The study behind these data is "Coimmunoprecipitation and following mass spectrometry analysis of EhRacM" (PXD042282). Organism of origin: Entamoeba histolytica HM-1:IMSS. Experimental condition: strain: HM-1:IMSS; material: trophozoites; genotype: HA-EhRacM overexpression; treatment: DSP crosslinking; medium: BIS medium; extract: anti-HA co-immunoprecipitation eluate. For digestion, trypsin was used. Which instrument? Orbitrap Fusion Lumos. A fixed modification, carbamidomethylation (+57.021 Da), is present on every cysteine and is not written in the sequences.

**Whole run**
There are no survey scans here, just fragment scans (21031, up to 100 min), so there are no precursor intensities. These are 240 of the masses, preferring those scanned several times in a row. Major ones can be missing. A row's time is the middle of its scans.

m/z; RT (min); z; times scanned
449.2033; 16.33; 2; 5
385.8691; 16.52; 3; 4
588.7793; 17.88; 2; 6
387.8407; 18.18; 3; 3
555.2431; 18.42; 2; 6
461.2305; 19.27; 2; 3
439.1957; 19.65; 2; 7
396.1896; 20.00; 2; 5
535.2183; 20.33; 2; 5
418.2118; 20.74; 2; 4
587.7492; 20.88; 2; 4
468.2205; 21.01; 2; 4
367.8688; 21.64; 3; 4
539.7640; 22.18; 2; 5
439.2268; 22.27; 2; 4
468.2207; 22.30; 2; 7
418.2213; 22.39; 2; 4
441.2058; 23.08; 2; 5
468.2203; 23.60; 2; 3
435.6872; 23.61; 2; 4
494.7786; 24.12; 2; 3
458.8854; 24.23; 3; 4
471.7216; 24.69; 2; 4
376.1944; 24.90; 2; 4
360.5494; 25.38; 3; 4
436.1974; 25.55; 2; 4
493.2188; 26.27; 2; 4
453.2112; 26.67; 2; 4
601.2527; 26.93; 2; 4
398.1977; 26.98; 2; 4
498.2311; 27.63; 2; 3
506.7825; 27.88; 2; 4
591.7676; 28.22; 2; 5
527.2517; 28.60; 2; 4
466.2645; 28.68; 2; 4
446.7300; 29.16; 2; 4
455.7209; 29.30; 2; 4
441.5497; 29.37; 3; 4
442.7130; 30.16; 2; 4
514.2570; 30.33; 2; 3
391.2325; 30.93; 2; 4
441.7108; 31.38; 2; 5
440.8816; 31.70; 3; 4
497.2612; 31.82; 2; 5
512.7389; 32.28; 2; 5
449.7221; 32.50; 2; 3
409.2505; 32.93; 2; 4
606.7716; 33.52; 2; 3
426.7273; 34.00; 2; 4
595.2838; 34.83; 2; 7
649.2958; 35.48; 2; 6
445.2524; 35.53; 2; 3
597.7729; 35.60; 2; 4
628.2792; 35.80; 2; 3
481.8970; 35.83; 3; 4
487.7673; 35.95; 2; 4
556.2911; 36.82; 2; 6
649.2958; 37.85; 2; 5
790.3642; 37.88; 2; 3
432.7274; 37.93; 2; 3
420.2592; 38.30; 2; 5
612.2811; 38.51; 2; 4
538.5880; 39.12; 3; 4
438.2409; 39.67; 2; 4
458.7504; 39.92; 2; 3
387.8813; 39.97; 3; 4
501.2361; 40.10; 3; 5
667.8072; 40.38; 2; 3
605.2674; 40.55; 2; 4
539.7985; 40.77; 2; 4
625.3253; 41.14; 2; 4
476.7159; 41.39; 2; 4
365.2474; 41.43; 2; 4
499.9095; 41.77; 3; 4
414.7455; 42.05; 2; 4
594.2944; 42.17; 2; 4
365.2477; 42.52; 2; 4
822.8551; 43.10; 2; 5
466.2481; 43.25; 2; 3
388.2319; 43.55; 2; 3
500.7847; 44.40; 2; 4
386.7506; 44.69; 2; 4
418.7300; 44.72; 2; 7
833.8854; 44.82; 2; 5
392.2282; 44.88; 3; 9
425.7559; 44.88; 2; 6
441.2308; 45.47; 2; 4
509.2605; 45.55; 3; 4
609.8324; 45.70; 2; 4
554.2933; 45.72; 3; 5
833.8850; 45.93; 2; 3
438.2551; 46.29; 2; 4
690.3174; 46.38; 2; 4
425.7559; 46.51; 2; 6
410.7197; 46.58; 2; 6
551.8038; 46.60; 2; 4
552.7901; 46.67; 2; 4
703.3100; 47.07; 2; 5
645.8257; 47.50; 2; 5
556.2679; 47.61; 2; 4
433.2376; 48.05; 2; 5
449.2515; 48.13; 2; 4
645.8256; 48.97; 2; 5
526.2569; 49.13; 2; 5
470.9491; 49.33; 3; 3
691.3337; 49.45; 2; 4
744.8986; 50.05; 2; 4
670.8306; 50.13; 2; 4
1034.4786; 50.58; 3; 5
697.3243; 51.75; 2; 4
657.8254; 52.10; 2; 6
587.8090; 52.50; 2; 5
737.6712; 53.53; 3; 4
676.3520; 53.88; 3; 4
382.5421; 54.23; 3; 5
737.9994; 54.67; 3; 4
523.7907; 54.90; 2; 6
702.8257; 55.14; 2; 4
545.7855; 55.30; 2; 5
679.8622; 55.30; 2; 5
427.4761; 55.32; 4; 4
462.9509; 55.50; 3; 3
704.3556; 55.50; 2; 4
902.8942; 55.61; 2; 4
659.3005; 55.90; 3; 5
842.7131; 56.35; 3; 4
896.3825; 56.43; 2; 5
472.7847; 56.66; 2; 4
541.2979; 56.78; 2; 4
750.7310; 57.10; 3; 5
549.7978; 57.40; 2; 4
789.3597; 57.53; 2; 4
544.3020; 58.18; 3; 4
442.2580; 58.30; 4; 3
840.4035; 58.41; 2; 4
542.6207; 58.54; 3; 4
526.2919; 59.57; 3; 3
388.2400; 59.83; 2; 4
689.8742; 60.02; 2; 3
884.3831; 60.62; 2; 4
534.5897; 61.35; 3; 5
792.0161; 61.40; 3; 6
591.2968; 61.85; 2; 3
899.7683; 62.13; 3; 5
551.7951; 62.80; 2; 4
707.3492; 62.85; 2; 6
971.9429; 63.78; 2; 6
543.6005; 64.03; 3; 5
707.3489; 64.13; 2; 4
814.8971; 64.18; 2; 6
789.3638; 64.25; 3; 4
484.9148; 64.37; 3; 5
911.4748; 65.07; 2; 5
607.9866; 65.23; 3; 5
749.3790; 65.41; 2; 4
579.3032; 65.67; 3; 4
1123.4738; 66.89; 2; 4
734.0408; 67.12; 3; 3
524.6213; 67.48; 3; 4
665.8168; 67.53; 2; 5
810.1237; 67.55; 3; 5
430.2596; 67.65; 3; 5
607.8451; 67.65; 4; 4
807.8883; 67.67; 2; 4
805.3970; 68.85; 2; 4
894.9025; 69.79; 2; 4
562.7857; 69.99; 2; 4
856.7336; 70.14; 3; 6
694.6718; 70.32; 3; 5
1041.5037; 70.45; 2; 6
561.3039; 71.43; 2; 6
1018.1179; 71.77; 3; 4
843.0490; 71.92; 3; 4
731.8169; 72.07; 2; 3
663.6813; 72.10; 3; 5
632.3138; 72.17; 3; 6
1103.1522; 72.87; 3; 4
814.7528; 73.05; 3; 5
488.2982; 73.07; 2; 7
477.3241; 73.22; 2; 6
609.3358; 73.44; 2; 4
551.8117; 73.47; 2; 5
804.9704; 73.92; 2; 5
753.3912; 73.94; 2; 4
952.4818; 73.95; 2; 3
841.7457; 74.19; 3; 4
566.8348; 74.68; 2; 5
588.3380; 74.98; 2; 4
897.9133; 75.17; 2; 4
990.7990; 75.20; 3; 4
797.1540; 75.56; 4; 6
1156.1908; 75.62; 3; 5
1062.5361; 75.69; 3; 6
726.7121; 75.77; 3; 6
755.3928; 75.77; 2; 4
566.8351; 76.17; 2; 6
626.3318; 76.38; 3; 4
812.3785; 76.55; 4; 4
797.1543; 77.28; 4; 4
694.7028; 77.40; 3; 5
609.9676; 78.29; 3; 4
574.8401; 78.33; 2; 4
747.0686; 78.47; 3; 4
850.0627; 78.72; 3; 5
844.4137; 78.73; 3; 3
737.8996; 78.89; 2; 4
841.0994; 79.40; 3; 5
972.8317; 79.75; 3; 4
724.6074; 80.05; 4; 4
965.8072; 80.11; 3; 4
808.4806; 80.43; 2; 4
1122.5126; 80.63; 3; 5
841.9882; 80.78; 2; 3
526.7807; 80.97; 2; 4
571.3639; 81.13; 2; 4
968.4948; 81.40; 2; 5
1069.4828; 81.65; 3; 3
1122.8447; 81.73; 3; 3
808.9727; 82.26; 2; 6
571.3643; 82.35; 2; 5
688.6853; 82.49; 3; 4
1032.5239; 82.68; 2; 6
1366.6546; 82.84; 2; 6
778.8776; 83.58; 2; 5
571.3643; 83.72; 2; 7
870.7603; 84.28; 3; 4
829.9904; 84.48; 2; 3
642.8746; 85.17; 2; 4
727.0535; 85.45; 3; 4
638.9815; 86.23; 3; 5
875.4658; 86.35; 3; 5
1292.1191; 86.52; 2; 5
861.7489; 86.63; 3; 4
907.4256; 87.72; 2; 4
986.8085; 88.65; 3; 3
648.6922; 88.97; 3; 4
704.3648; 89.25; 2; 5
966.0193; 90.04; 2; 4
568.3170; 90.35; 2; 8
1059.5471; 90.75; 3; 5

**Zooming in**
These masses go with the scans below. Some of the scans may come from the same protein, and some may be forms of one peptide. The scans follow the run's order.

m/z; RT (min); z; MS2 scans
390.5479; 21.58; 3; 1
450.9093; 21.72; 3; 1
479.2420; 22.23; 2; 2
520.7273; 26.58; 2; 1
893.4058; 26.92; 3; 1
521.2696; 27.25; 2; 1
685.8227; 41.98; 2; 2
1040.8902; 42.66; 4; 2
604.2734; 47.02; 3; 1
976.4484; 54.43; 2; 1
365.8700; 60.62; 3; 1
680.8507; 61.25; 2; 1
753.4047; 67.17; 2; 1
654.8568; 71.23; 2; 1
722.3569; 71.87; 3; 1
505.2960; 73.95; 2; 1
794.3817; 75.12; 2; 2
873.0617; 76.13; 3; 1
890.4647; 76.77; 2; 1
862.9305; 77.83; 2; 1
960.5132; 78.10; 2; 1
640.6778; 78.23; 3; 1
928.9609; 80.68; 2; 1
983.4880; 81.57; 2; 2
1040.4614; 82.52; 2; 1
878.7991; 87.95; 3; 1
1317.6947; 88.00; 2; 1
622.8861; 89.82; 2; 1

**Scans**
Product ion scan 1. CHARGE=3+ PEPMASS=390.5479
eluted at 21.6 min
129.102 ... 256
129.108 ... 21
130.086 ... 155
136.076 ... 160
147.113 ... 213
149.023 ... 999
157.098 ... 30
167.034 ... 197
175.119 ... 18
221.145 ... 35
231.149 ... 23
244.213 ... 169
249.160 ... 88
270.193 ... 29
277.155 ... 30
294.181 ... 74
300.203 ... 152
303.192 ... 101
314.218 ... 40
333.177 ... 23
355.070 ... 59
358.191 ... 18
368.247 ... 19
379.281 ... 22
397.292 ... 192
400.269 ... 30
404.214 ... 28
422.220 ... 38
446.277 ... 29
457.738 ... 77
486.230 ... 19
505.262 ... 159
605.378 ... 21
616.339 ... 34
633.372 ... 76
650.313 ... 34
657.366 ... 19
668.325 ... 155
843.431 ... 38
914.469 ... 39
Fragment assignments: a2 at 129.10 | y1 at 147.11 | y1-NH3 at 130.09 | y8^2 at 457.74 | y8 at 914.47 | y7 at 843.43 | y7^2 at 422.22 | b2 at 157.10 | y3 at 400.27 | y5 at 657.37
Candidate peptides: {"VGVAGEEQPRK": "secure"}
Source protein: Actin, putative (EHI_048630, C4M2X6)
Looks chimeric with: IYTAGEK (2+, m/z 391.21): b2 at 277.16 | y3 at 333.18 | y4 at 404.21 | y5 at 505.26 | y6 at 668.33

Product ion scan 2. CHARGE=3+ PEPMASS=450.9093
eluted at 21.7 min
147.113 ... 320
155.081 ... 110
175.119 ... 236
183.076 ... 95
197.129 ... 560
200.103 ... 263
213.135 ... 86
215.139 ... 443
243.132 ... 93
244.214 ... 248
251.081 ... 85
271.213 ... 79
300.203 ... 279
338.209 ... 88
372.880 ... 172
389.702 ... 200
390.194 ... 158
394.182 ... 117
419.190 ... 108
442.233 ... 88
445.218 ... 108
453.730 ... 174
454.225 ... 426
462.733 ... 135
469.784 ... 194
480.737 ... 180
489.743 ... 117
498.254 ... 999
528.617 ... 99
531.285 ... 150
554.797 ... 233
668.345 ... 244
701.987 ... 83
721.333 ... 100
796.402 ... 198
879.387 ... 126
Fragment assignments: y8^2 at 498.25 | a2 at 215.14 | y7-NH3^2 at 454.23 | y1 at 147.11 | internal AQ at 200.10 | y5 at 668.35 | y9^2 at 554.80 | y6 at 796.40 | y6-NH3^2 at 390.19 | y4 at 531.29 | y7^2 at 462.73 | internal QQH at 394.18 | y8-NH3^2 at 489.74 | b2 at 243.13 | b3-H2O at 338.21
Candidate peptides: {"ELIAQQHQQQK": "secure"}
Source protein: Uncharacterized protein (EHI_194490, C4LZW1)

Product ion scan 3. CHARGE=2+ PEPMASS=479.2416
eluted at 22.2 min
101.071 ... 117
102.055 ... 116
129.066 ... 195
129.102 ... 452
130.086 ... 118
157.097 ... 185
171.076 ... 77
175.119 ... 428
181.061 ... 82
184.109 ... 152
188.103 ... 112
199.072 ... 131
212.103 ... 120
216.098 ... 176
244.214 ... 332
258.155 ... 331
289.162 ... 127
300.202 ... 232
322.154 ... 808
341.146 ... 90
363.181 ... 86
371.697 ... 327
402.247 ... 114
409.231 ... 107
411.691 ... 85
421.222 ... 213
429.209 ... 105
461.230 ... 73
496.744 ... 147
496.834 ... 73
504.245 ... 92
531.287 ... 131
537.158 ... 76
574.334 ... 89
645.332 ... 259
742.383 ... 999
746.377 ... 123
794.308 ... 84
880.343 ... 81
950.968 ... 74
Fragment assignments: y6 at 742.38 | y1 at 175.12 | y6^2 at 371.70 | y5 at 645.33 | b2 at 216.10 | y4 at 531.29 | b2-NH3 at 199.07 | y2 at 289.16 | E immonium at 102.06 | y3 at 402.25 | a2 at 188.10 | internal PNE at 341.15 | y6-NH3^2 at 363.18
Candidate peptides: {"TNPNELNR": "secure"}
Source protein: EH domain-containing protein (EHI_010300, C4LYS7)

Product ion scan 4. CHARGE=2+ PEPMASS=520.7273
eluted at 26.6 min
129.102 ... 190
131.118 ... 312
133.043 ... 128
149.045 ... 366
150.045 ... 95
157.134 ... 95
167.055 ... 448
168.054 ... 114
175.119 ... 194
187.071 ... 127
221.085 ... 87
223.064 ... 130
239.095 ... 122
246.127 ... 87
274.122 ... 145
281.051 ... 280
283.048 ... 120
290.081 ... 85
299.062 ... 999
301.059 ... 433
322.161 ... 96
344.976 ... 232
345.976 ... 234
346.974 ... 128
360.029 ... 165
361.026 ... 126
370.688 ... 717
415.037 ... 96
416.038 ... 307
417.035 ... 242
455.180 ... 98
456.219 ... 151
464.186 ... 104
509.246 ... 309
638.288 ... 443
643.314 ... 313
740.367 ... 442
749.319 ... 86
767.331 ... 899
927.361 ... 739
Fragment assignments: y6 at 767.33 | y7 at 927.36 | y5 at 638.29 | y4 at 509.25 | y1 at 175.12 | b2 at 274.12 | C(cam) immonium at 133.04 | y7^2 at 464.19 | y7-H2O^2 at 455.18 | a2 at 246.13 | y6-H2O at 749.32
Candidate peptides: {"ICEEGNYR": "secure"}
Source protein: Uncharacterized protein (EHI_194490, C4LZW1)

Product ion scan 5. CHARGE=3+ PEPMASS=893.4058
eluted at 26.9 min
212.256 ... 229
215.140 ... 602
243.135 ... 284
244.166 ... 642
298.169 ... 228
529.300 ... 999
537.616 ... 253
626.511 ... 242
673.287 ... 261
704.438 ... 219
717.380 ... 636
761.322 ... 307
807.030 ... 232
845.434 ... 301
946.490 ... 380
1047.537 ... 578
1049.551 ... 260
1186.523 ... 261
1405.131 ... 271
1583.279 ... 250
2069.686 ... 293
Fragment assignments: y5 at 529.30 | y2 at 244.17 | y7 at 717.38 | a2 at 215.14 | y10 at 1047.54 | y9 at 946.49 | y8 at 845.43 | b2 at 243.14 | b6 at 673.29
Candidate peptides: {"IESDNNSNKQDEEQTTQSTPSTPK": "probable"}
Source protein: Uncharacterized protein (EHI_194490, C4LZW1)

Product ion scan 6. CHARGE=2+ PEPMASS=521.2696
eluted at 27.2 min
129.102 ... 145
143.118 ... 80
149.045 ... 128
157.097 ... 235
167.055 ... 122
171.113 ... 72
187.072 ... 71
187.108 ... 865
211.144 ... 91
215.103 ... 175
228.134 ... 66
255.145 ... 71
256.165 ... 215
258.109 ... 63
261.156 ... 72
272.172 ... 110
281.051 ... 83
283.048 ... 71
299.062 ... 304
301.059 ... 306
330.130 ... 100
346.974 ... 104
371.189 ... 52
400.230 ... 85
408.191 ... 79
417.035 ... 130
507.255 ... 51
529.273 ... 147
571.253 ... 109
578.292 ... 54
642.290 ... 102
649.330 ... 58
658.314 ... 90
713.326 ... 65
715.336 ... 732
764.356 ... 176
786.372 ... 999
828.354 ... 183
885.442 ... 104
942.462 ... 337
Compared with scan 1, the neutral mass is about 128.10 Da lighter. Shared peaks include that scan's b2. Shifted by that mass: scan 1's y3 to 272.17 (y2 here), y5 to 529.27 (y4 here), y7 to 715.34 (y6 here), y8 to 786.37 (y7 here).
Fragment assignments: y7 at 786.37 | y6 at 715.34 | y9 at 942.46 | b2 at 157.10 | b3 at 256.17 | y4 at 529.27 | a2 at 129.10 | y2 at 272.17 | y8 at 885.44 | y5 at 658.31 | y3 at 400.23 | internal VA-CO at 143.12 | internal VA at 171.11 | internal GE at 187.07 | y2-NH3 at 255.15 | internal GVA at 228.13 | internal EQ at 258.11
Candidate peptides: {"VGVAGEEQPR": "secure"}
Source protein: Actin, putative (EHI_048630, C4M2X6)

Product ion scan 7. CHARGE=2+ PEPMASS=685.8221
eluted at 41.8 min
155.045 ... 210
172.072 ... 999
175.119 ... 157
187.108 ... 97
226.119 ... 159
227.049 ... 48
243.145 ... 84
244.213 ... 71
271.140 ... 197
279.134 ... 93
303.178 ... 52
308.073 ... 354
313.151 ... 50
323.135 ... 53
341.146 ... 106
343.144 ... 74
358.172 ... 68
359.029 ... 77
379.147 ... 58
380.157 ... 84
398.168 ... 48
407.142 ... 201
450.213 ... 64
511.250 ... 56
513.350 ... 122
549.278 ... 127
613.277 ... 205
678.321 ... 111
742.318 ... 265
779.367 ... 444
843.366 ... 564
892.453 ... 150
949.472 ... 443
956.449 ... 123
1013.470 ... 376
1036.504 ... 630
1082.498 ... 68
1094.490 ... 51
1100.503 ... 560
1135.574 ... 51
Fragment assignments: b2 at 172.07 | y9-CH4SO at 1036.50 | y6 at 843.37 | y9 at 1100.50 | y6-CH4SO at 779.37 | y8-CH4SO at 949.47 | y8 at 1013.47 | y5 at 742.32 | b2-NH3 at 155.05 | y4 at 613.28 | b3 at 271.14 | y1 at 175.12 | y7-CH4SO at 892.45 | y4-CH4SO at 549.28 | y7 at 956.45 | y5-CH4SO at 678.32 | b4-NH3 at 341.15 | internal VS at 187.11 | a3 at 243.15 | y9-H2O at 1082.50 | b4 at 358.17 | y3 at 450.21 | b6-NH3 at 511.25 | y2 at 303.18 | y10-CH4SO at 1135.57 | b5-NH3 at 398.17
Candidate peptides: {"GNVSGLTEYM[Oxidation]QR": "secure"}
Source protein: Actin, putative (EHI_048630, C4M2X6)

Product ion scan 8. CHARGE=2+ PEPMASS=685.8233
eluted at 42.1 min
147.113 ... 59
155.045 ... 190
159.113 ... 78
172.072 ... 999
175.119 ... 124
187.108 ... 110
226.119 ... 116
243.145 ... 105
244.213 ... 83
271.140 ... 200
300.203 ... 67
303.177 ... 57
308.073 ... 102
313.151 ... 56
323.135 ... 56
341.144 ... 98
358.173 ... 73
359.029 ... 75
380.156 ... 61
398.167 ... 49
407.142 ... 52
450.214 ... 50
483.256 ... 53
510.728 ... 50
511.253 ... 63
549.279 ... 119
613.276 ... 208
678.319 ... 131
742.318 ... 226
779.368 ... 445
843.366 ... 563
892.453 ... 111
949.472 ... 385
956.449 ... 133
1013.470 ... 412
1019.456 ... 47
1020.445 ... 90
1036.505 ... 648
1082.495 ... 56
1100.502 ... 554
The same precursor as scan 7 and at about the same time. The peaks in common include scan 7's y2, y3, y4, y5, y6, y7, y8 and y9.
Fragment assignments: b2 at 172.07 | y9-CH4SO at 1036.51 | y6 at 843.37 | y9 at 1100.50 | y6-CH4SO at 779.37 | y8 at 1013.47 | y8-CH4SO at 949.47 | y5 at 742.32 | y4 at 613.28 | b3 at 271.14 | b2-NH3 at 155.05 | y7 at 956.45 | y5-CH4SO at 678.32 | y1 at 175.12 | y4-CH4SO at 549.28 | y7-CH4SO at 892.45 | internal VS at 187.11 | a3 at 243.15 | b4-NH3 at 341.14 | internal VS-CO at 159.11 | b4 at 358.17 | b6-NH3 at 511.25 | y2 at 303.18 | y9-H2O at 1082.50 | y3 at 450.21 | b5-NH3 at 398.17
Candidate peptides: {"GNVSGLTEYM[Oxidation]QR": "secure"}
Source protein: Actin, putative (EHI_048630, C4M2X6)

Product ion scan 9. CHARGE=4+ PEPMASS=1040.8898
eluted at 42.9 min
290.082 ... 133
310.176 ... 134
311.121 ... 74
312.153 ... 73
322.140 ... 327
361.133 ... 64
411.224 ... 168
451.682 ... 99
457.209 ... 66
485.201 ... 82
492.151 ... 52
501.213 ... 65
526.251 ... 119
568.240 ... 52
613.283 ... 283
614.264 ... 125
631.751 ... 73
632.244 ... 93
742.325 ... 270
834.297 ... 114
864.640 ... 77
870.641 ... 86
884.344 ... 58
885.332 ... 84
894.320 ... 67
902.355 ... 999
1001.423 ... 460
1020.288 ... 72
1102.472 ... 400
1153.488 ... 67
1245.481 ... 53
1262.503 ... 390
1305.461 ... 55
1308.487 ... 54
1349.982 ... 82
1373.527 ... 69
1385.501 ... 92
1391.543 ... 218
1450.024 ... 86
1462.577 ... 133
Fragment assignments: -
Candidate peptides: no peptide assigned

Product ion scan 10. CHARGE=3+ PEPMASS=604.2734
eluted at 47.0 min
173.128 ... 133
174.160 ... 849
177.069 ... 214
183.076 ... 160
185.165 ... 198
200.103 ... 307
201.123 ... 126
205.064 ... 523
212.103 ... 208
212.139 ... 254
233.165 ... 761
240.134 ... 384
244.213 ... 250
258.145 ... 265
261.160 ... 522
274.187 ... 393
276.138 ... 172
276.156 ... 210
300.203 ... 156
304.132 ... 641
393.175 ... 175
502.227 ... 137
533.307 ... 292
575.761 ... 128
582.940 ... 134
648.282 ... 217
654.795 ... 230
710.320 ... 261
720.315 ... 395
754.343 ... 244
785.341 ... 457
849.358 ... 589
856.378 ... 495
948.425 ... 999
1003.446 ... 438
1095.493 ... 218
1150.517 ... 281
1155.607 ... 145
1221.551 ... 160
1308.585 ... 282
Fragment assignments: b3 at 304.13 | b2 at 205.06 | y7 at 856.38 | y6 at 785.34 | y8 at 1003.45 | b3-CH4SO at 240.13 | internal AQ at 200.10 | y11 at 1308.59 | y9 at 1150.52 | y2-H2O at 258.15 | y13^2 at 754.34 | y11^2 at 654.80 | y5 at 648.28 | a2 at 177.07 | y2 at 276.16 | y6^2 at 393.18 | a3 at 276.14 | y10 at 1221.55 | y8^2 at 502.23 | p-CH4SO^3 at 582.94 | y9^2 at 575.76
Candidate peptides: {"M[Oxidation]GVAQSAFFAHENEEK": "secure"}
Source protein: Actin, putative (EHI_048630, C4M2X6)
Looks chimeric with: IFVETDDDVR (2+, m/z 604.79): b2 at 261.16 | y2 at 274.19 | y6 at 720.32 | y7 at 849.36 | y8 at 948.43 | y9 at 1095.49

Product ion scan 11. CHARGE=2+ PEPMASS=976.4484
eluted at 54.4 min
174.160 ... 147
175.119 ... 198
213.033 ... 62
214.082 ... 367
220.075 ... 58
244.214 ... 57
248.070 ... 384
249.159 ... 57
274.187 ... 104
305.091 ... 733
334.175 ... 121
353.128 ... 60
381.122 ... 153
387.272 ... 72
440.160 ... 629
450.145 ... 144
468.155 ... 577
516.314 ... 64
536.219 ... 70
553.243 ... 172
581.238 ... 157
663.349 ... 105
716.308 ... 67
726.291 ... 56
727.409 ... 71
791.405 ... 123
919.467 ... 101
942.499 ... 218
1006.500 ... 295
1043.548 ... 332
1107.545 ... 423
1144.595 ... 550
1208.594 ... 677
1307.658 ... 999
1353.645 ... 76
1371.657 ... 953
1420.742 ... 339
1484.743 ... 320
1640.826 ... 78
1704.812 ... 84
Fragment assignments: y11-CH4SO at 1307.66 | y11 at 1371.66 | b3 at 305.09 | y10 at 1208.59 | a4 at 440.16 | b4 at 468.16 | y10-CH4SO at 1144.60 | y9 at 1107.55 | b2 at 248.07 | y12-CH4SO at 1420.74 | y9-CH4SO at 1043.55 | y12 at 1484.74 | y8 at 1006.50 | y8-CH4SO at 942.50 | y1 at 175.12 | a5 at 553.24 | b5 at 581.24 | internal CGY at 381.12 | b4-H2O at 450.15 | y6 at 791.41 | internal GYI at 334.18 | y5 at 663.35 | y2 at 274.19 | y7 at 919.47 | y14 at 1704.81 | y14-CH4SO at 1640.83 | y11-H2O at 1353.65 | y3 at 387.27 | y6-CH4SO at 727.41 | y4 at 516.31 | a2 at 220.08 | b6-H2O at 726.29
Candidate peptides: {"SCGYIYTTSQQM[Oxidation]ELVR": "secure"}
Source protein: Actin, putative (EHI_048630, C4M2X6)

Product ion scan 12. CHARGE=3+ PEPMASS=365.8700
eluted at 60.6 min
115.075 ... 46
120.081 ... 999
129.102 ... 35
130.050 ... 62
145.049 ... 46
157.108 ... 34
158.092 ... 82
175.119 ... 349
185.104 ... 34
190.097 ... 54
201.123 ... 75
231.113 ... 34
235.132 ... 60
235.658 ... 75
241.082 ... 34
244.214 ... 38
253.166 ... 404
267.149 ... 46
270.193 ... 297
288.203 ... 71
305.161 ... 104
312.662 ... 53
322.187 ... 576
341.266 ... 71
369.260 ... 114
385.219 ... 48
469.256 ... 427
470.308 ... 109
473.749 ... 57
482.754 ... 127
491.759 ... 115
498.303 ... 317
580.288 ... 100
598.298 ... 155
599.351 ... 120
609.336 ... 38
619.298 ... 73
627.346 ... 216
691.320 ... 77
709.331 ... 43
Fragment assignments: F immonium at 120.08 | y2 at 322.19 | y3 at 469.26 | b2-NH3 at 253.17 | y1 at 175.12 | b4 at 498.30 | b2 at 270.19 | b5 at 627.35 | y4 at 598.30 | y7-H2O^2 at 482.75 | a5 at 599.35 | y7^2 at 491.76 | b3 at 369.26 | a4 at 470.31 | y2-NH3 at 305.16 | y4-H2O at 580.29 | y1-NH3 at 158.09 | a3 at 341.27 | y3^2 at 235.13 | internal RVE at 385.22 | y5-H2O at 709.33 | b5-H2O at 609.34 | y1-H2O at 157.11
Candidate peptides: {"LRVEEFFR": "secure"}
Source protein: Uncharacterized protein (EHI_194490, C4LZW1)

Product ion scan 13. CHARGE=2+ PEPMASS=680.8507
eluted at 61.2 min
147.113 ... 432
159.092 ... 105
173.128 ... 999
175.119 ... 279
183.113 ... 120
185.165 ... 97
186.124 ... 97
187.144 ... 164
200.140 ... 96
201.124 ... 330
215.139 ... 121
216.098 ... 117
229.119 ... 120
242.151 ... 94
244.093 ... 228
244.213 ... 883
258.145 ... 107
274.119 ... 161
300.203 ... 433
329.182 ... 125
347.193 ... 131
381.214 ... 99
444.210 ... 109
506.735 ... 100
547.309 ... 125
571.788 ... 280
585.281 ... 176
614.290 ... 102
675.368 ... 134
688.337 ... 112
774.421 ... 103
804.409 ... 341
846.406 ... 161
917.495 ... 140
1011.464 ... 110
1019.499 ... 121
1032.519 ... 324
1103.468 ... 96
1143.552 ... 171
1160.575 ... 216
Fragment assignments: a2 at 173.13 | y1 at 147.11 | y7 at 804.41 | b2 at 201.12 | y9 at 1032.52 | y10-H2O^2 at 571.79 | internal QD at 244.09 | y10 at 1160.58 | y10-NH3 at 1143.55 | y8 at 917.50 | y6 at 675.37 | y3 at 347.19 | b3 at 329.18 | y5 at 547.31 | internal DI at 229.12 | b2-H2O at 183.11 | internal QS at 216.10 | b4 at 444.21 | y2-H2O at 258.15 | internal IQ at 242.15
Candidate peptides: {"SIQDIEQSIAEK": "secure"}
Source protein: Uncharacterized protein (EHI_098520, C4LXD2)

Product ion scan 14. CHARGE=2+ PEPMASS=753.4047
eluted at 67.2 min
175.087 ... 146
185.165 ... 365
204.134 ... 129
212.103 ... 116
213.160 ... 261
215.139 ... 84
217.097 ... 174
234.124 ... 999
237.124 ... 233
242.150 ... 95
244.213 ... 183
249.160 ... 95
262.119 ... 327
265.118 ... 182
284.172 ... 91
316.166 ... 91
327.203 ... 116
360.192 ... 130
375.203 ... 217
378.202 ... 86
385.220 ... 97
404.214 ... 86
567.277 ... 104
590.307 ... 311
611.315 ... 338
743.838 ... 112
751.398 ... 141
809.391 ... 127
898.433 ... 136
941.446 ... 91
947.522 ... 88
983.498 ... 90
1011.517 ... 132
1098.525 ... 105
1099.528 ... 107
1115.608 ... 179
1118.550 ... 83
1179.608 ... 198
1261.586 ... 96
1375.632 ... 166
Fragment assignments: a2 at 185.17 | y11^2 at 590.31 | b2 at 213.16 | y11 at 1179.61 | y11-CH4SO at 1115.61 | y7 at 751.40 | y8 at 898.43 | y9 at 1011.52 | y2 at 204.13 | b3 at 327.20 | y5 at 567.28 | y9-CH4SO at 947.52 | y4 at 404.21
Candidate peptides: {"IVNPALM[Oxidation]ALYAEGK": "secure"}
Source protein: Actin, putative (EHI_048630, C4M2X6)

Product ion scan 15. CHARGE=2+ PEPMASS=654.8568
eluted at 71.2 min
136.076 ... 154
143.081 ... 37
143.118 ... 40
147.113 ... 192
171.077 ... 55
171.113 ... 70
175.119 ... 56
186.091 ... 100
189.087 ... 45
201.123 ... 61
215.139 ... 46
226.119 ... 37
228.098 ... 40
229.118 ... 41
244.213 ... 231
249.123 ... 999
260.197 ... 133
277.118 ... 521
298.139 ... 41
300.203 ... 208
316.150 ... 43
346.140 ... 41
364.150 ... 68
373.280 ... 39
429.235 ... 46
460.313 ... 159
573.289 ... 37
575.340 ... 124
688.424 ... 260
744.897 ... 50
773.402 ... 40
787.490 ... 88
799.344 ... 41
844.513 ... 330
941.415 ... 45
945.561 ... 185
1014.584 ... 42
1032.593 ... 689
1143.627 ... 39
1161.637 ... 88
Fragment assignments: a2 at 249.12 | y10 at 1032.59 | b2 at 277.12 | y8 at 844.51 | y6 at 688.42 | y1 at 147.11 | y9 at 945.56 | y4 at 460.31 | y2 at 260.20 | y5 at 575.34 | y7 at 787.49 | y11 at 1161.64 | b3 at 364.15 | internal SI at 201.12 | internal ST-H2O at 171.08 | internal LDSI at 429.24 | internal ST at 189.09 | internal LDS at 316.15 | y10-H2O at 1014.58 | internal LDS-H2O at 298.14 | b3-H2O at 346.14 | internal LD at 229.12 | y11-H2O at 1143.63 | y3 at 373.28
Candidate peptides: {"FESTGVLDSIIK": "secure"}
Source protein: Uncharacterized protein (EHI_194490, C4LZW1)

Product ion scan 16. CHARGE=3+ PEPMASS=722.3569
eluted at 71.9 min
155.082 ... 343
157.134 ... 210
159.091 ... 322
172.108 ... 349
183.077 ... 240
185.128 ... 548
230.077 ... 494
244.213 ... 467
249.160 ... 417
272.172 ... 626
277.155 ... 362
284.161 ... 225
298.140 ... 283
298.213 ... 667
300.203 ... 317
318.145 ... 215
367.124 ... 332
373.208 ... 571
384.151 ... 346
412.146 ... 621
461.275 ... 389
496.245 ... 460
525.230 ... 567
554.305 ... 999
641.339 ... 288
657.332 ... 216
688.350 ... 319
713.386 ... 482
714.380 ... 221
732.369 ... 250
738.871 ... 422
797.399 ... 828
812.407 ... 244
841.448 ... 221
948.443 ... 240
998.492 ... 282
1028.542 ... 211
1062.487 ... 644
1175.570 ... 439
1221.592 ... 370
Fragment assignments: y9 at 1062.49 | b4-NH3 at 412.15 | b5-NH3 at 525.23 | y4 at 496.25 | y10 at 1175.57 | y13^2 at 738.87 | a2 at 172.11 | y12^2 at 688.35 | y9-CH4SO at 998.49 | y6 at 732.37 | y14^2 at 812.41 | b2-NH3 at 183.08 | y8 at 948.44
Candidate peptides: {"QADNLFTSLINTDHVTM[Oxidation]TK": "probable"}
Source protein: EH domain-containing protein (EHI_010300, C4LYS7)
Looks chimeric with: ALLYIPAEGPNPFAPKDPEK (3+, m/z 723.05): b2 at 185.13 | b3 at 298.21 | y3 at 373.21 | b4 at 461.28 | y6 at 713.39 | y9 at 1028.54

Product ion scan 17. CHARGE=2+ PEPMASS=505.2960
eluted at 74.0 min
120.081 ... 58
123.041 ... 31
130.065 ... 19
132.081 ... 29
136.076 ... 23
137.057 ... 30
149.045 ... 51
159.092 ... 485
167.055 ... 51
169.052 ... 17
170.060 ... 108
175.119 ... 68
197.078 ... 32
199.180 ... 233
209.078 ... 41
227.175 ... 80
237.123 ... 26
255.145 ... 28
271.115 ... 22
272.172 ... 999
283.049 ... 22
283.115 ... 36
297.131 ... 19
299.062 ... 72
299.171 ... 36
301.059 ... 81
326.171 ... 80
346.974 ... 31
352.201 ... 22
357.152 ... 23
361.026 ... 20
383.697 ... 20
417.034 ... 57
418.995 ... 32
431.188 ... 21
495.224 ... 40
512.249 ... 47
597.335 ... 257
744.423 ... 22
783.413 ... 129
Fragment assignments: y2 at 272.17 | W immonium at 159.09 | y5 at 597.34 | a2 at 199.18 | y6 at 783.41 | b2 at 227.18 | internal PLD at 326.17 | y1 at 175.12 | internal WPLD at 512.25 | y5^2 at 299.17 | y2-NH3 at 255.15 | y6-NH3^2 at 383.70
Candidate peptides: {"LIWPLDPR": "secure"}
Source protein: Actin, putative (EHI_048630, C4M2X6)

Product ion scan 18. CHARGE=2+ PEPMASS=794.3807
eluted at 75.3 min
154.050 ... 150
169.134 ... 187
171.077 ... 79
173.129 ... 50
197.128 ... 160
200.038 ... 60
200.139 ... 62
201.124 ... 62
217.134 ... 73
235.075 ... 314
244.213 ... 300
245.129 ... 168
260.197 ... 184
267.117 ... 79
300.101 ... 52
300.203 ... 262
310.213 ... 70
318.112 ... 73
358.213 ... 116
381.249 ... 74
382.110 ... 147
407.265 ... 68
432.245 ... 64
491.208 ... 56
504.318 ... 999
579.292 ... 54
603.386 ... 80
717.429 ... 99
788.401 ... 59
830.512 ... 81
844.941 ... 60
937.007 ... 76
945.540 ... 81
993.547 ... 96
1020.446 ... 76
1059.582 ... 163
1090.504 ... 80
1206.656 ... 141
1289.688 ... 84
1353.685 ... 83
Fragment assignments: y4 at 504.32 | b2 at 235.08 | internal VP-CO at 169.13 | y2 at 260.20 | internal PF at 245.13 | y9 at 1059.58 | internal VP at 197.13 | b3 at 382.11 | y10 at 1206.66 | internal PFL at 358.21 | y6 at 717.43 | y11-CH4SO at 1289.69 | y11 at 1353.69 | y8 at 945.54 | y7 at 830.51 | y5 at 603.39 | b2-CH4SO at 171.08 | b9-CH4SO at 1020.45 | internal PF-CO at 217.13 | b3-CH4SO at 318.11 | y3 at 407.27
Candidate peptides: {"SM[Oxidation]M[Oxidation]FNDLNVPFLK": "secure"}
Source protein: Actin, putative (EHI_048630, C4M2X6)

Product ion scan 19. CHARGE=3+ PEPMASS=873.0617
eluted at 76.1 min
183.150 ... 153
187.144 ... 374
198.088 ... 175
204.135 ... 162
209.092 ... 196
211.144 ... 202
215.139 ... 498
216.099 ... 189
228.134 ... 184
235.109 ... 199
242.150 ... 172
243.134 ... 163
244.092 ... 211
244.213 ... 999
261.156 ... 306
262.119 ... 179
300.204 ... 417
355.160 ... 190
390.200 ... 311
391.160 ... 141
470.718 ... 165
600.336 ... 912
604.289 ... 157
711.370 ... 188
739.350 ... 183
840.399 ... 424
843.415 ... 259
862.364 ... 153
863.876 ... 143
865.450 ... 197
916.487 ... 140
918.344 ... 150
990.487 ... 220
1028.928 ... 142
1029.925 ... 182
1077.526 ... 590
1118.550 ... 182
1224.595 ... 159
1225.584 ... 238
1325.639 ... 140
Fragment assignments: y5 at 600.34 | y9 at 1077.53 | y3 at 390.20 | y2 at 261.16 | y7 at 843.42 | y8 at 990.49 | y6-NH3 at 711.37 | y10 at 1224.60 | y10-NH3^2 at 604.29 | b8 at 918.34 | internal FDQ at 391.16 | y11 at 1325.64
Candidate peptides: {"EDSNTNQEIFNTFSFDQPIENK": "probable"}
Source protein: EH domain-containing protein (EHI_010300, C4LYS7)

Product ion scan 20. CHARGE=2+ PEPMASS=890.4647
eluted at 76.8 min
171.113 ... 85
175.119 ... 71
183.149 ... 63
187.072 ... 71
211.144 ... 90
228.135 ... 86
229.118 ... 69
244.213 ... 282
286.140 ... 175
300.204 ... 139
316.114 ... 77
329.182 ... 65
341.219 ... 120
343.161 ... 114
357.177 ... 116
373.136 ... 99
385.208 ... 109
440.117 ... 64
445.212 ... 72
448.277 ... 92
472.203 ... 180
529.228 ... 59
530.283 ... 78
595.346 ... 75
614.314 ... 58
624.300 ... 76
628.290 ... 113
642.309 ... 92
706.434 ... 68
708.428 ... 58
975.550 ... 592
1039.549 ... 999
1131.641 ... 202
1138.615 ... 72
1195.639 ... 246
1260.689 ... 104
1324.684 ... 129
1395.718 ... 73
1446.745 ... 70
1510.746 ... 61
Fragment assignments: y9 at 1039.55 | y9-CH4SO at 975.55 | y11 at 1195.64 | y11-CH4SO at 1131.64 | internal GID at 286.14 | y12 at 1324.68 | internal GIDA at 357.18 | b4 at 385.21 | y12-CH4SO at 1260.69 | internal DAEG at 373.14 | y4 at 448.28 | b7 at 642.31 | internal DAE at 316.11 | b7-H2O at 624.30 | y5 at 595.35 | y13 at 1395.72 | internal PSM[Oxidation]L at 445.21 | y10 at 1138.62 | y14-CH4SO at 1446.75 | y14 at 1510.75 | a7 at 614.31 | y6 at 708.43
Candidate peptides: {"VGIDAEGVPSM[Oxidation]LFSTIK": "secure"}
Source protein: a variant or close relative of Actin, putative (EHI_048630, C4M2X6)

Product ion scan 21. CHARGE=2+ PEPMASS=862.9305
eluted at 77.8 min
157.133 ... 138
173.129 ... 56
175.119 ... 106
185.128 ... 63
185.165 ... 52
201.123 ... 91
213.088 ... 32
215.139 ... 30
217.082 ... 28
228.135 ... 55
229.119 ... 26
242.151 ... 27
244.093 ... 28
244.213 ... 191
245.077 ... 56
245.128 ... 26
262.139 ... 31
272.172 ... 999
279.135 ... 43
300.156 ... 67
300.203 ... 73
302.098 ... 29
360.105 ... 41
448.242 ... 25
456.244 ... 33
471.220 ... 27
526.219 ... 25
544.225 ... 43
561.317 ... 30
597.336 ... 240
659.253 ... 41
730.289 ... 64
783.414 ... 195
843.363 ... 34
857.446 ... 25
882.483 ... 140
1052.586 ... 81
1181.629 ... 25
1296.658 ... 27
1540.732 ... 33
Fragment assignments: y2 at 272.17 | y5 at 597.34 | y6 at 783.41 | y7 at 882.48 | a2 at 157.13 | y1 at 175.12 | internal ID-CO at 201.12 | y9 at 1052.59 | b3 at 300.16 | b7 at 730.29 | b2 at 185.13 | internal DE at 245.08 | b5 at 544.23 | internal DED at 360.11 | y13 at 1540.73 | internal DP at 213.09 | internal DEG at 302.10 | internal DE-CO at 217.08 | y11 at 1296.66 | internal ID at 229.12 | y10 at 1181.63 | b5-H2O at 526.22
Candidate peptides: {"AIDEDEGLVWPLDPR": "secure"}
Source protein: a variant or close relative of Actin, putative (EHI_048630, C4M2X6)

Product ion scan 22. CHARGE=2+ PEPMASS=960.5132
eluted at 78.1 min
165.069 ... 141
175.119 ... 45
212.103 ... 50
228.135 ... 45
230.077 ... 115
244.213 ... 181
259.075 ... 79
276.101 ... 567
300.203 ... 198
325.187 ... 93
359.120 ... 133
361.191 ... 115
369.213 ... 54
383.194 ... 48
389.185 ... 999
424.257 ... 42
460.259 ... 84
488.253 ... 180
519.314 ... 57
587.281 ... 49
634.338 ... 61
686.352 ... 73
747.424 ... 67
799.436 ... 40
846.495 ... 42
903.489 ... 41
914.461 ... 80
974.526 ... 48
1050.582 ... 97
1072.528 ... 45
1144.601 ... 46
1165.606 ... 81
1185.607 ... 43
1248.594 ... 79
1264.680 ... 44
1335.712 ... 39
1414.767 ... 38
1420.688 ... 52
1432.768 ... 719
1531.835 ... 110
Fragment assignments: b3 at 389.19 | y14 at 1432.77 | b2 at 276.10 | b4 at 488.25 | a3 at 361.19 | y15 at 1531.84 | y10 at 1050.58 | b3-CH4SO at 325.19 | a4 at 460.26 | y11 at 1165.61 | b2-NH3 at 259.08 | y7 at 747.42 | y6 at 634.34 | y5 at 519.31 | b2-CH4SO at 212.10 | internal PAVDGF at 587.28 | internal PAVD at 383.19 | y12 at 1264.68 | y8 at 846.50 | b4-CH4SO at 424.26 | y13 at 1335.71 | y14-H2O at 1414.77
Candidate peptides: {"M[Oxidation]QIVPAVDGFVIDSAITK": "secure"}
Source protein: Actin, putative (EHI_048630, C4M2X6)

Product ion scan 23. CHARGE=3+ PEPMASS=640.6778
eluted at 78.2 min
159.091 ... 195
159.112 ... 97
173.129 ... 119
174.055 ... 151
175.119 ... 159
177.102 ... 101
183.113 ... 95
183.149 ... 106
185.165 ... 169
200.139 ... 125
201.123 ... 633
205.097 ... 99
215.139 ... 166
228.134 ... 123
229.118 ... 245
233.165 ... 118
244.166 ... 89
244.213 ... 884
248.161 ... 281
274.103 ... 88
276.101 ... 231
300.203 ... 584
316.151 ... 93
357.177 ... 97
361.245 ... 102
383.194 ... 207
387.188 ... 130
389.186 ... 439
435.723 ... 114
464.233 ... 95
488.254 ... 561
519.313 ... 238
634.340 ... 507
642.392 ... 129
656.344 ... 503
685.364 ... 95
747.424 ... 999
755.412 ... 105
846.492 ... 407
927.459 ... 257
Same neutral mass as scan 22, at another charge and at about the same time. Recurring here: scan 22's b2, b3, b4, y5, y6, y7 and y8.
Fragment assignments: y7 at 747.42 | internal ID-CO at 201.12 | b4 at 488.25 | y6 at 634.34 | b6 at 656.34 | b3 at 389.19 | y8 at 846.49 | y2 at 248.16 | b9 at 927.46 | internal ID at 229.12 | y5 at 519.31 | b2 at 276.10 | internal PAVD at 383.19 | internal IT at 215.14 | internal IDSA at 387.19 | b7 at 755.41 | y3 at 361.25 | internal GF-CO at 177.10 | internal GF at 205.10 | internal IDS at 316.15 | internal DSA at 274.10
Candidate peptides: {"M[Oxidation]QIVPAVDGFVIDSAITK": "secure"}
Source protein: Actin, putative (EHI_048630, C4M2X6)

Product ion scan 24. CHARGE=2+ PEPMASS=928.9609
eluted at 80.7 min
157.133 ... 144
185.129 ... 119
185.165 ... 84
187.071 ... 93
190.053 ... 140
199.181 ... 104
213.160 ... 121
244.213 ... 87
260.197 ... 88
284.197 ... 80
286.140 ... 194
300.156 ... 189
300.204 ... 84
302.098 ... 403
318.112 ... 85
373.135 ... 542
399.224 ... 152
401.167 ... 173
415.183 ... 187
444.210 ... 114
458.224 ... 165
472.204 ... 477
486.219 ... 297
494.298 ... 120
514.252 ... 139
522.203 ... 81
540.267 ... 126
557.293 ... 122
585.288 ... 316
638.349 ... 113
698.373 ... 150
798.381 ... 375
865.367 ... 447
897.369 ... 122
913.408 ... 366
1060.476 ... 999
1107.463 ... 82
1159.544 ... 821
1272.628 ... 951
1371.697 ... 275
Fragment assignments: y9 at 1060.48 | y11 at 1272.63 | y10 at 1159.54 | internal ADDA at 373.14 | internal ADD at 302.10 | y7 at 798.38 | y8 at 913.41 | b6 at 585.29 | b5 at 486.22 | y12 at 1371.70 | internal DAV at 286.14 | b3 at 300.16 | b4 at 415.18 | internal DDAV at 401.17 | a5 at 458.22 | internal DAVL at 399.22 | b7 at 698.37 | a2 at 157.13 | a6 at 557.29 | internal VL at 213.16 | y4 at 494.30 | b2 at 185.13 | y6 at 638.35 | internal AD at 187.07 | y2 at 260.20 | internal VL-CO at 185.17 | internal VFDC at 522.20 | internal AVL at 284.20
Candidate peptides: {"IADDAVLVFDCGSSFIK": "secure"}
Source protein: Actin, putative (EHI_048630, C4M2X6)

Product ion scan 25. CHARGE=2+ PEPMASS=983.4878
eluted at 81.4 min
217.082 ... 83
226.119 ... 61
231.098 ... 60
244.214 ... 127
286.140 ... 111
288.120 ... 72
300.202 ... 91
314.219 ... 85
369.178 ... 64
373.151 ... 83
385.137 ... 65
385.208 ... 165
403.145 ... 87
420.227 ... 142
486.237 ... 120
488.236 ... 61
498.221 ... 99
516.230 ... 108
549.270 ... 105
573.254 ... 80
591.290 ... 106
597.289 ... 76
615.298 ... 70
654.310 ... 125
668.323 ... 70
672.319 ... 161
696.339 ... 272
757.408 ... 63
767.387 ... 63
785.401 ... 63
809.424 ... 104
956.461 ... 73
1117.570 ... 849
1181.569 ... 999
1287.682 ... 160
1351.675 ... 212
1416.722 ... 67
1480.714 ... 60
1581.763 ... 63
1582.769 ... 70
Fragment assignments: y9 at 1181.57 | y9-CH4SO at 1117.57 | y5 at 696.34 | y11 at 1351.68 | b4 at 385.21 | b7 at 672.32 | y11-CH4SO at 1287.68 | y3 at 420.23 | b7-H2O at 654.31 | internal LPQM[Oxidation] at 486.24 | internal GID at 286.14 | y9^2 at 591.29 | y4 at 549.27 | y6 at 809.42 | internal DTEG at 403.15 | internal PQM[Oxidation] at 373.15 | internal DT at 217.08 | b6-H2O at 597.29 | y7 at 956.46 | internal TEG at 288.12 | b6 at 615.30 | y13 isotope at 1582.77 | y12-CH4SO at 1416.72 | a8 at 757.41 | y13 at 1581.76 | b8-H2O at 767.39 | b8 at 785.40 | internal PQ at 226.12 | y12 at 1480.71 | internal TE at 231.10
Candidate peptides: {"VGIDTEGLPQM[Oxidation]IFECIK": "secure"}
Source protein: Actin, putative (EHI_048630, C4M2X6)

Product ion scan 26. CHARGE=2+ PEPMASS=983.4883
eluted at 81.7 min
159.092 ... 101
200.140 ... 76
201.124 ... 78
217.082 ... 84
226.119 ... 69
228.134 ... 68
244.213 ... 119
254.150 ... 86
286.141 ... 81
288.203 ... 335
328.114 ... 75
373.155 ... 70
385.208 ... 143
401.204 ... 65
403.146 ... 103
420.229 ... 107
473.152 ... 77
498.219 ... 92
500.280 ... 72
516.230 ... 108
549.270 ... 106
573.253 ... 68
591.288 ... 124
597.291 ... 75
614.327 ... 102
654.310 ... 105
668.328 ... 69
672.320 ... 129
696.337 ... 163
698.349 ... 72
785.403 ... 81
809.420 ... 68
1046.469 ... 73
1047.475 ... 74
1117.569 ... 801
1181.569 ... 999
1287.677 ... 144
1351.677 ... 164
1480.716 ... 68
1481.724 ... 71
Same precursor as scan 25 and at about the same time. The peaks in common include that scan's y3, y4, y5, y6, y9, y9^2, y11 and y12.
Fragment assignments: y9 at 1181.57 | y9-CH4SO at 1117.57 | y11 at 1351.68 | y5 at 696.34 | y11-CH4SO at 1287.68 | b4 at 385.21 | b7 at 672.32 | y9^2 at 591.29 | y3 at 420.23 | y4 at 549.27 | b7-H2O at 654.31 | internal DTEG at 403.15 | internal DT at 217.08 | b8 at 785.40 | internal GID at 286.14 | b6-H2O at 597.29 | y12 isotope at 1481.72 | internal PQM[Oxidation] at 373.16 | internal PQ at 226.12 | y6 at 809.42 | y12 at 1480.72 | internal TEGL at 401.20
Candidate peptides: {"VGIDTEGLPQM[Oxidation]IFECIK": "secure"}
Source protein: Actin, putative (EHI_048630, C4M2X6)

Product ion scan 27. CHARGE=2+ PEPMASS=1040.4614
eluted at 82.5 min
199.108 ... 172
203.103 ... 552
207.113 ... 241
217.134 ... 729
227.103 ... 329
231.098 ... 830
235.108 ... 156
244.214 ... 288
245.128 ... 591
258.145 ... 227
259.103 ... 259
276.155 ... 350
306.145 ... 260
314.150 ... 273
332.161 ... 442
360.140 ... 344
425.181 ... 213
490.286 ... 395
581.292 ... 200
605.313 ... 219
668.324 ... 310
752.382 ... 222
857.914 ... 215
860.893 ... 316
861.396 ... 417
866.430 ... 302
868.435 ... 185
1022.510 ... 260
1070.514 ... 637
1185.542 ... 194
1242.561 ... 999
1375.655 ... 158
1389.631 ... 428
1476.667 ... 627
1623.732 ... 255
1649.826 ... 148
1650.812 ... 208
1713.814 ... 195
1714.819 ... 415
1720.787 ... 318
Fragment assignments: y11 at 1242.56 | b2 at 231.10 | internal PF-CO at 217.13 | y9 at 1070.51 | y13 at 1476.67 | internal PF at 245.13 | a2 at 203.10 | internal PFS at 332.16 | y12 at 1389.63 | y15^2 isotope at 861.40 | y4 at 490.29 | y2 at 276.16 | b3 at 360.14 | internal EP at 227.10 | y15 at 1720.79 | y15^2 at 860.89 | y7 at 866.43 | internal PFS-H2O at 314.15 | y14 at 1623.73 | internal FS-CO at 207.11 | y2-H2O at 258.15 | y6 at 752.38 | y5 at 605.31 | y10 at 1185.54 | internal EP-CO at 199.11 | internal FS at 235.11
Candidate peptides: {"TEEPFSFGDGFNFDTIEK": "secure"}
Source protein: EH domain-containing protein (EHI_010300, C4LYS7)

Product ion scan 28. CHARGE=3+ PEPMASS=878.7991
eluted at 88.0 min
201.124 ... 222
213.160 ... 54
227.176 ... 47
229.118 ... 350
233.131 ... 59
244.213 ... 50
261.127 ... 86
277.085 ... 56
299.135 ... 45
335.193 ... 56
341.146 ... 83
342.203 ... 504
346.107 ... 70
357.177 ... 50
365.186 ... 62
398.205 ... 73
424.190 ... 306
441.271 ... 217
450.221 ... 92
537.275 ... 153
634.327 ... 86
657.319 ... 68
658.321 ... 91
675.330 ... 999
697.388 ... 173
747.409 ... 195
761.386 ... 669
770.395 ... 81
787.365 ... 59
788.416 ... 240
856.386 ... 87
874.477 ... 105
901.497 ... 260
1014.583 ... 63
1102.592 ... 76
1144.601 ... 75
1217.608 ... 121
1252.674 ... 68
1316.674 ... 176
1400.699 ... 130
Fragment assignments: y6 at 675.33 | b3 at 424.19 | y8 at 901.50 | y7 at 788.42 | internal SI at 201.12 | b6 at 747.41 | b4 at 537.28 | y4 at 450.22 | internal PSNVLM[Oxidation] at 658.32 | b5 at 634.33 | internal LM[Oxidation] at 261.13 | internal PQD at 341.15 | y7-H2O at 770.40 | b10 at 1144.60 | internal PSNV at 398.21 | y6-H2O at 657.32 | y9 at 1014.58 | internal LM[Oxidation]-CO at 233.13 | internal M[Oxidation]E at 277.09 | y3 at 335.19 | internal VL at 213.16 | internal II at 227.18 | internal PSN at 299.14
Candidate peptides: {"YLM[Oxidation]LPIPSNVLM[Oxidation]ESIIIPQDTSK": "secure"}
Source protein: Uncharacterized protein (EHI_194490, C4LZW1)

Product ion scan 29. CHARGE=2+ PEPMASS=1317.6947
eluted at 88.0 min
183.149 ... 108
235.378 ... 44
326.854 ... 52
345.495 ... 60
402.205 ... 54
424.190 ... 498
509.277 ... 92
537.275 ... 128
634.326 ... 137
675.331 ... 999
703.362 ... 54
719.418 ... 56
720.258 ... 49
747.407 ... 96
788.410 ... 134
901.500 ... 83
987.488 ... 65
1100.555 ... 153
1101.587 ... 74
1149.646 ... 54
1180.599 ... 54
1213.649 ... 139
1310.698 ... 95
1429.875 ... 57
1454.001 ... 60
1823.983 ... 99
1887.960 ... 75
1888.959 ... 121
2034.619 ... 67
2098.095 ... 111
Same neutral mass as scan 28, at another charge and at about the same time. Recurring here: scan 28's b3, b4, b5, b6, y6, y7 and y8.
Fragment assignments: y6 at 675.33 | b3 at 424.19 | y11-NH3 at 1213.65 | b5 at 634.33 | y7 at 788.41 | b4 at 537.28 | y17 isotope at 1888.96 | y19 at 2098.10 | b6 at 747.41 | a4 at 509.28 | y8 at 901.50 | y17 at 1887.96 | a6 at 719.42
Candidate peptides: {"YLM[Oxidation]LPIPSNVLM[Oxidation]ESIIIPQDTSK": "probable"}
Source protein: Uncharacterized protein (EHI_194490, C4LZW1)

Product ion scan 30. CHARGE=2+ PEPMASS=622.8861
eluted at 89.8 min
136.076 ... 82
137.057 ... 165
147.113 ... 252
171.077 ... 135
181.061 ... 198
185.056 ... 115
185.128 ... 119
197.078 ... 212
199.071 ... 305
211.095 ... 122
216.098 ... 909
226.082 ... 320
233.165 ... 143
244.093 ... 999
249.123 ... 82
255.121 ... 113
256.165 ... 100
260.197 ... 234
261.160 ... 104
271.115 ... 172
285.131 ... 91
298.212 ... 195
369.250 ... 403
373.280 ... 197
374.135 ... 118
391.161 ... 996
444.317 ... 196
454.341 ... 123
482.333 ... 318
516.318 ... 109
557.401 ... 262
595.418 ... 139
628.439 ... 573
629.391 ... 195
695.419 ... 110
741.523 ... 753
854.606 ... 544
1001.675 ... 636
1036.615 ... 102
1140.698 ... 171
Fragment assignments: b2 at 244.09 | b3 at 391.16 | a2 at 216.10 | y7 at 741.52 | y9 at 1001.68 | y6 at 628.44 | y8 at 854.61 | internal LALA at 369.25 | b2-H2O at 226.08 | y5 at 557.40 | y1 at 147.11 | y2 at 260.20 | y3 at 373.28 | y4 at 444.32 | internal LLA at 298.21 | internal FL-CO at 233.17 | internal LA at 185.13 | b3-NH3 at 374.14 | internal FL at 261.16 | internal ALA at 256.17
Candidate peptides: {"NEFLLALALLK": "secure"}
Source protein: EH domain-containing protein (EHI_010300, C4LYS7)

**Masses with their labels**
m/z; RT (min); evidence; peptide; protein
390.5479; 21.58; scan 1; VGVAGEEQPRK; Actin, putative (C4M2X6)
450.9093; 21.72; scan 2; ELIAQQHQQQK; Uncharacterized protein (C4LZW1)
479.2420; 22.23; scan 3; TNPNELNR; EH domain-containing protein (C4LYS7)
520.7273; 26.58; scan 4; ICEEGNYR; Uncharacterized protein (C4LZW1)
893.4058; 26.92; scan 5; IESDNNSNKQDEEQTTQSTPSTPK; Uncharacterized protein (C4LZW1)
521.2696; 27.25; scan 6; VGVAGEEQPR; Actin, putative (C4M2X6)
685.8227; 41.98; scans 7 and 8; GNVSGLTEYM[Oxidation]QR; Actin, putative (C4M2X6)
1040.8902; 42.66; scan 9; unknown; -
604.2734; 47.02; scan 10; M[Oxidation]GVAQSAFFAHENEEK; Actin, putative (C4M2X6)
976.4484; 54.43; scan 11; SCGYIYTTSQQM[Oxidation]ELVR; Actin, putative (C4M2X6)
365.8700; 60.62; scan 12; LRVEEFFR; Uncharacterized protein (C4LZW1)
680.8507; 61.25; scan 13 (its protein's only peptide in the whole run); SIQDIEQSIAEK; Uncharacterized protein (C4LXD2) (rests on one peptide)
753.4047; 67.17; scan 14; IVNPALM[Oxidation]ALYAEGK; Actin, putative (C4M2X6)
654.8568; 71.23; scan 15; FESTGVLDSIIK; Uncharacterized protein (C4LZW1)
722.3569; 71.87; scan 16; QADNLFTSLINTDHVTM[Oxidation]TK; EH domain-containing protein (C4LYS7)
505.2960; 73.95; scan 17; LIWPLDPR; Actin, putative (C4M2X6)
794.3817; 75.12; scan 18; SM[Oxidation]M[Oxidation]FNDLNVPFLK; Actin, putative (C4M2X6)
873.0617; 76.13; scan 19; EDSNTNQEIFNTFSFDQPIENK; EH domain-containing protein (C4LYS7)
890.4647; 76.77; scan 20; VGIDAEGVPSM[Oxidation]LFSTIK; a variant or close relative of Actin, putative (C4M2X6)
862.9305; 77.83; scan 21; AIDEDEGLVWPLDPR; a variant or close relative of Actin, putative (C4M2X6)
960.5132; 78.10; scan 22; M[Oxidation]QIVPAVDGFVIDSAITK; Actin, putative (C4M2X6)
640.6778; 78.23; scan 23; M[Oxidation]QIVPAVDGFVIDSAITK; Actin, putative (C4M2X6)
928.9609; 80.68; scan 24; IADDAVLVFDCGSSFIK; Actin, putative (C4M2X6)
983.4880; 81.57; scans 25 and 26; VGIDTEGLPQM[Oxidation]IFECIK; Actin, putative (C4M2X6)
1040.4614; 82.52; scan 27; TEEPFSFGDGFNFDTIEK; EH domain-containing protein (C4LYS7)
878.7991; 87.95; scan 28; YLM[Oxidation]LPIPSNVLM[Oxidation]ESIIIPQDTSK; Uncharacterized protein (C4LZW1)
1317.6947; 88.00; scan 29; YLM[Oxidation]LPIPSNVLM[Oxidation]ESIIIPQDTSK; Uncharacterized protein (C4LZW1)
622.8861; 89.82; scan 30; NEFLLALALLK; EH domain-containing protein (C4LYS7)

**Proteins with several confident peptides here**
- Scans 1, 6, 7, 8, 10, 11, 14, 17, 18, 20, 21, 22, 23, 24, 25 and 26: 13 peptides of Actin, putative (EHI_048630, C4M2X6) or of its close relatives.
- Scans 2, 4, 5, 12, 15, 28 and 29: 6 peptides of Uncharacterized protein (EHI_194490, C4LZW1). These scans cover residues 19-42, 50-60, 101-108, 125-147, 281-288 and 334-345 of its 382 residues.
- Scans 3, 16, 19, 27 and 30: 5 peptides of EH domain-containing protein (EHI_010300, C4LYS7). These scans cover residues 111-129, 156-174, 387-408 and 419-436 of its 653 residues.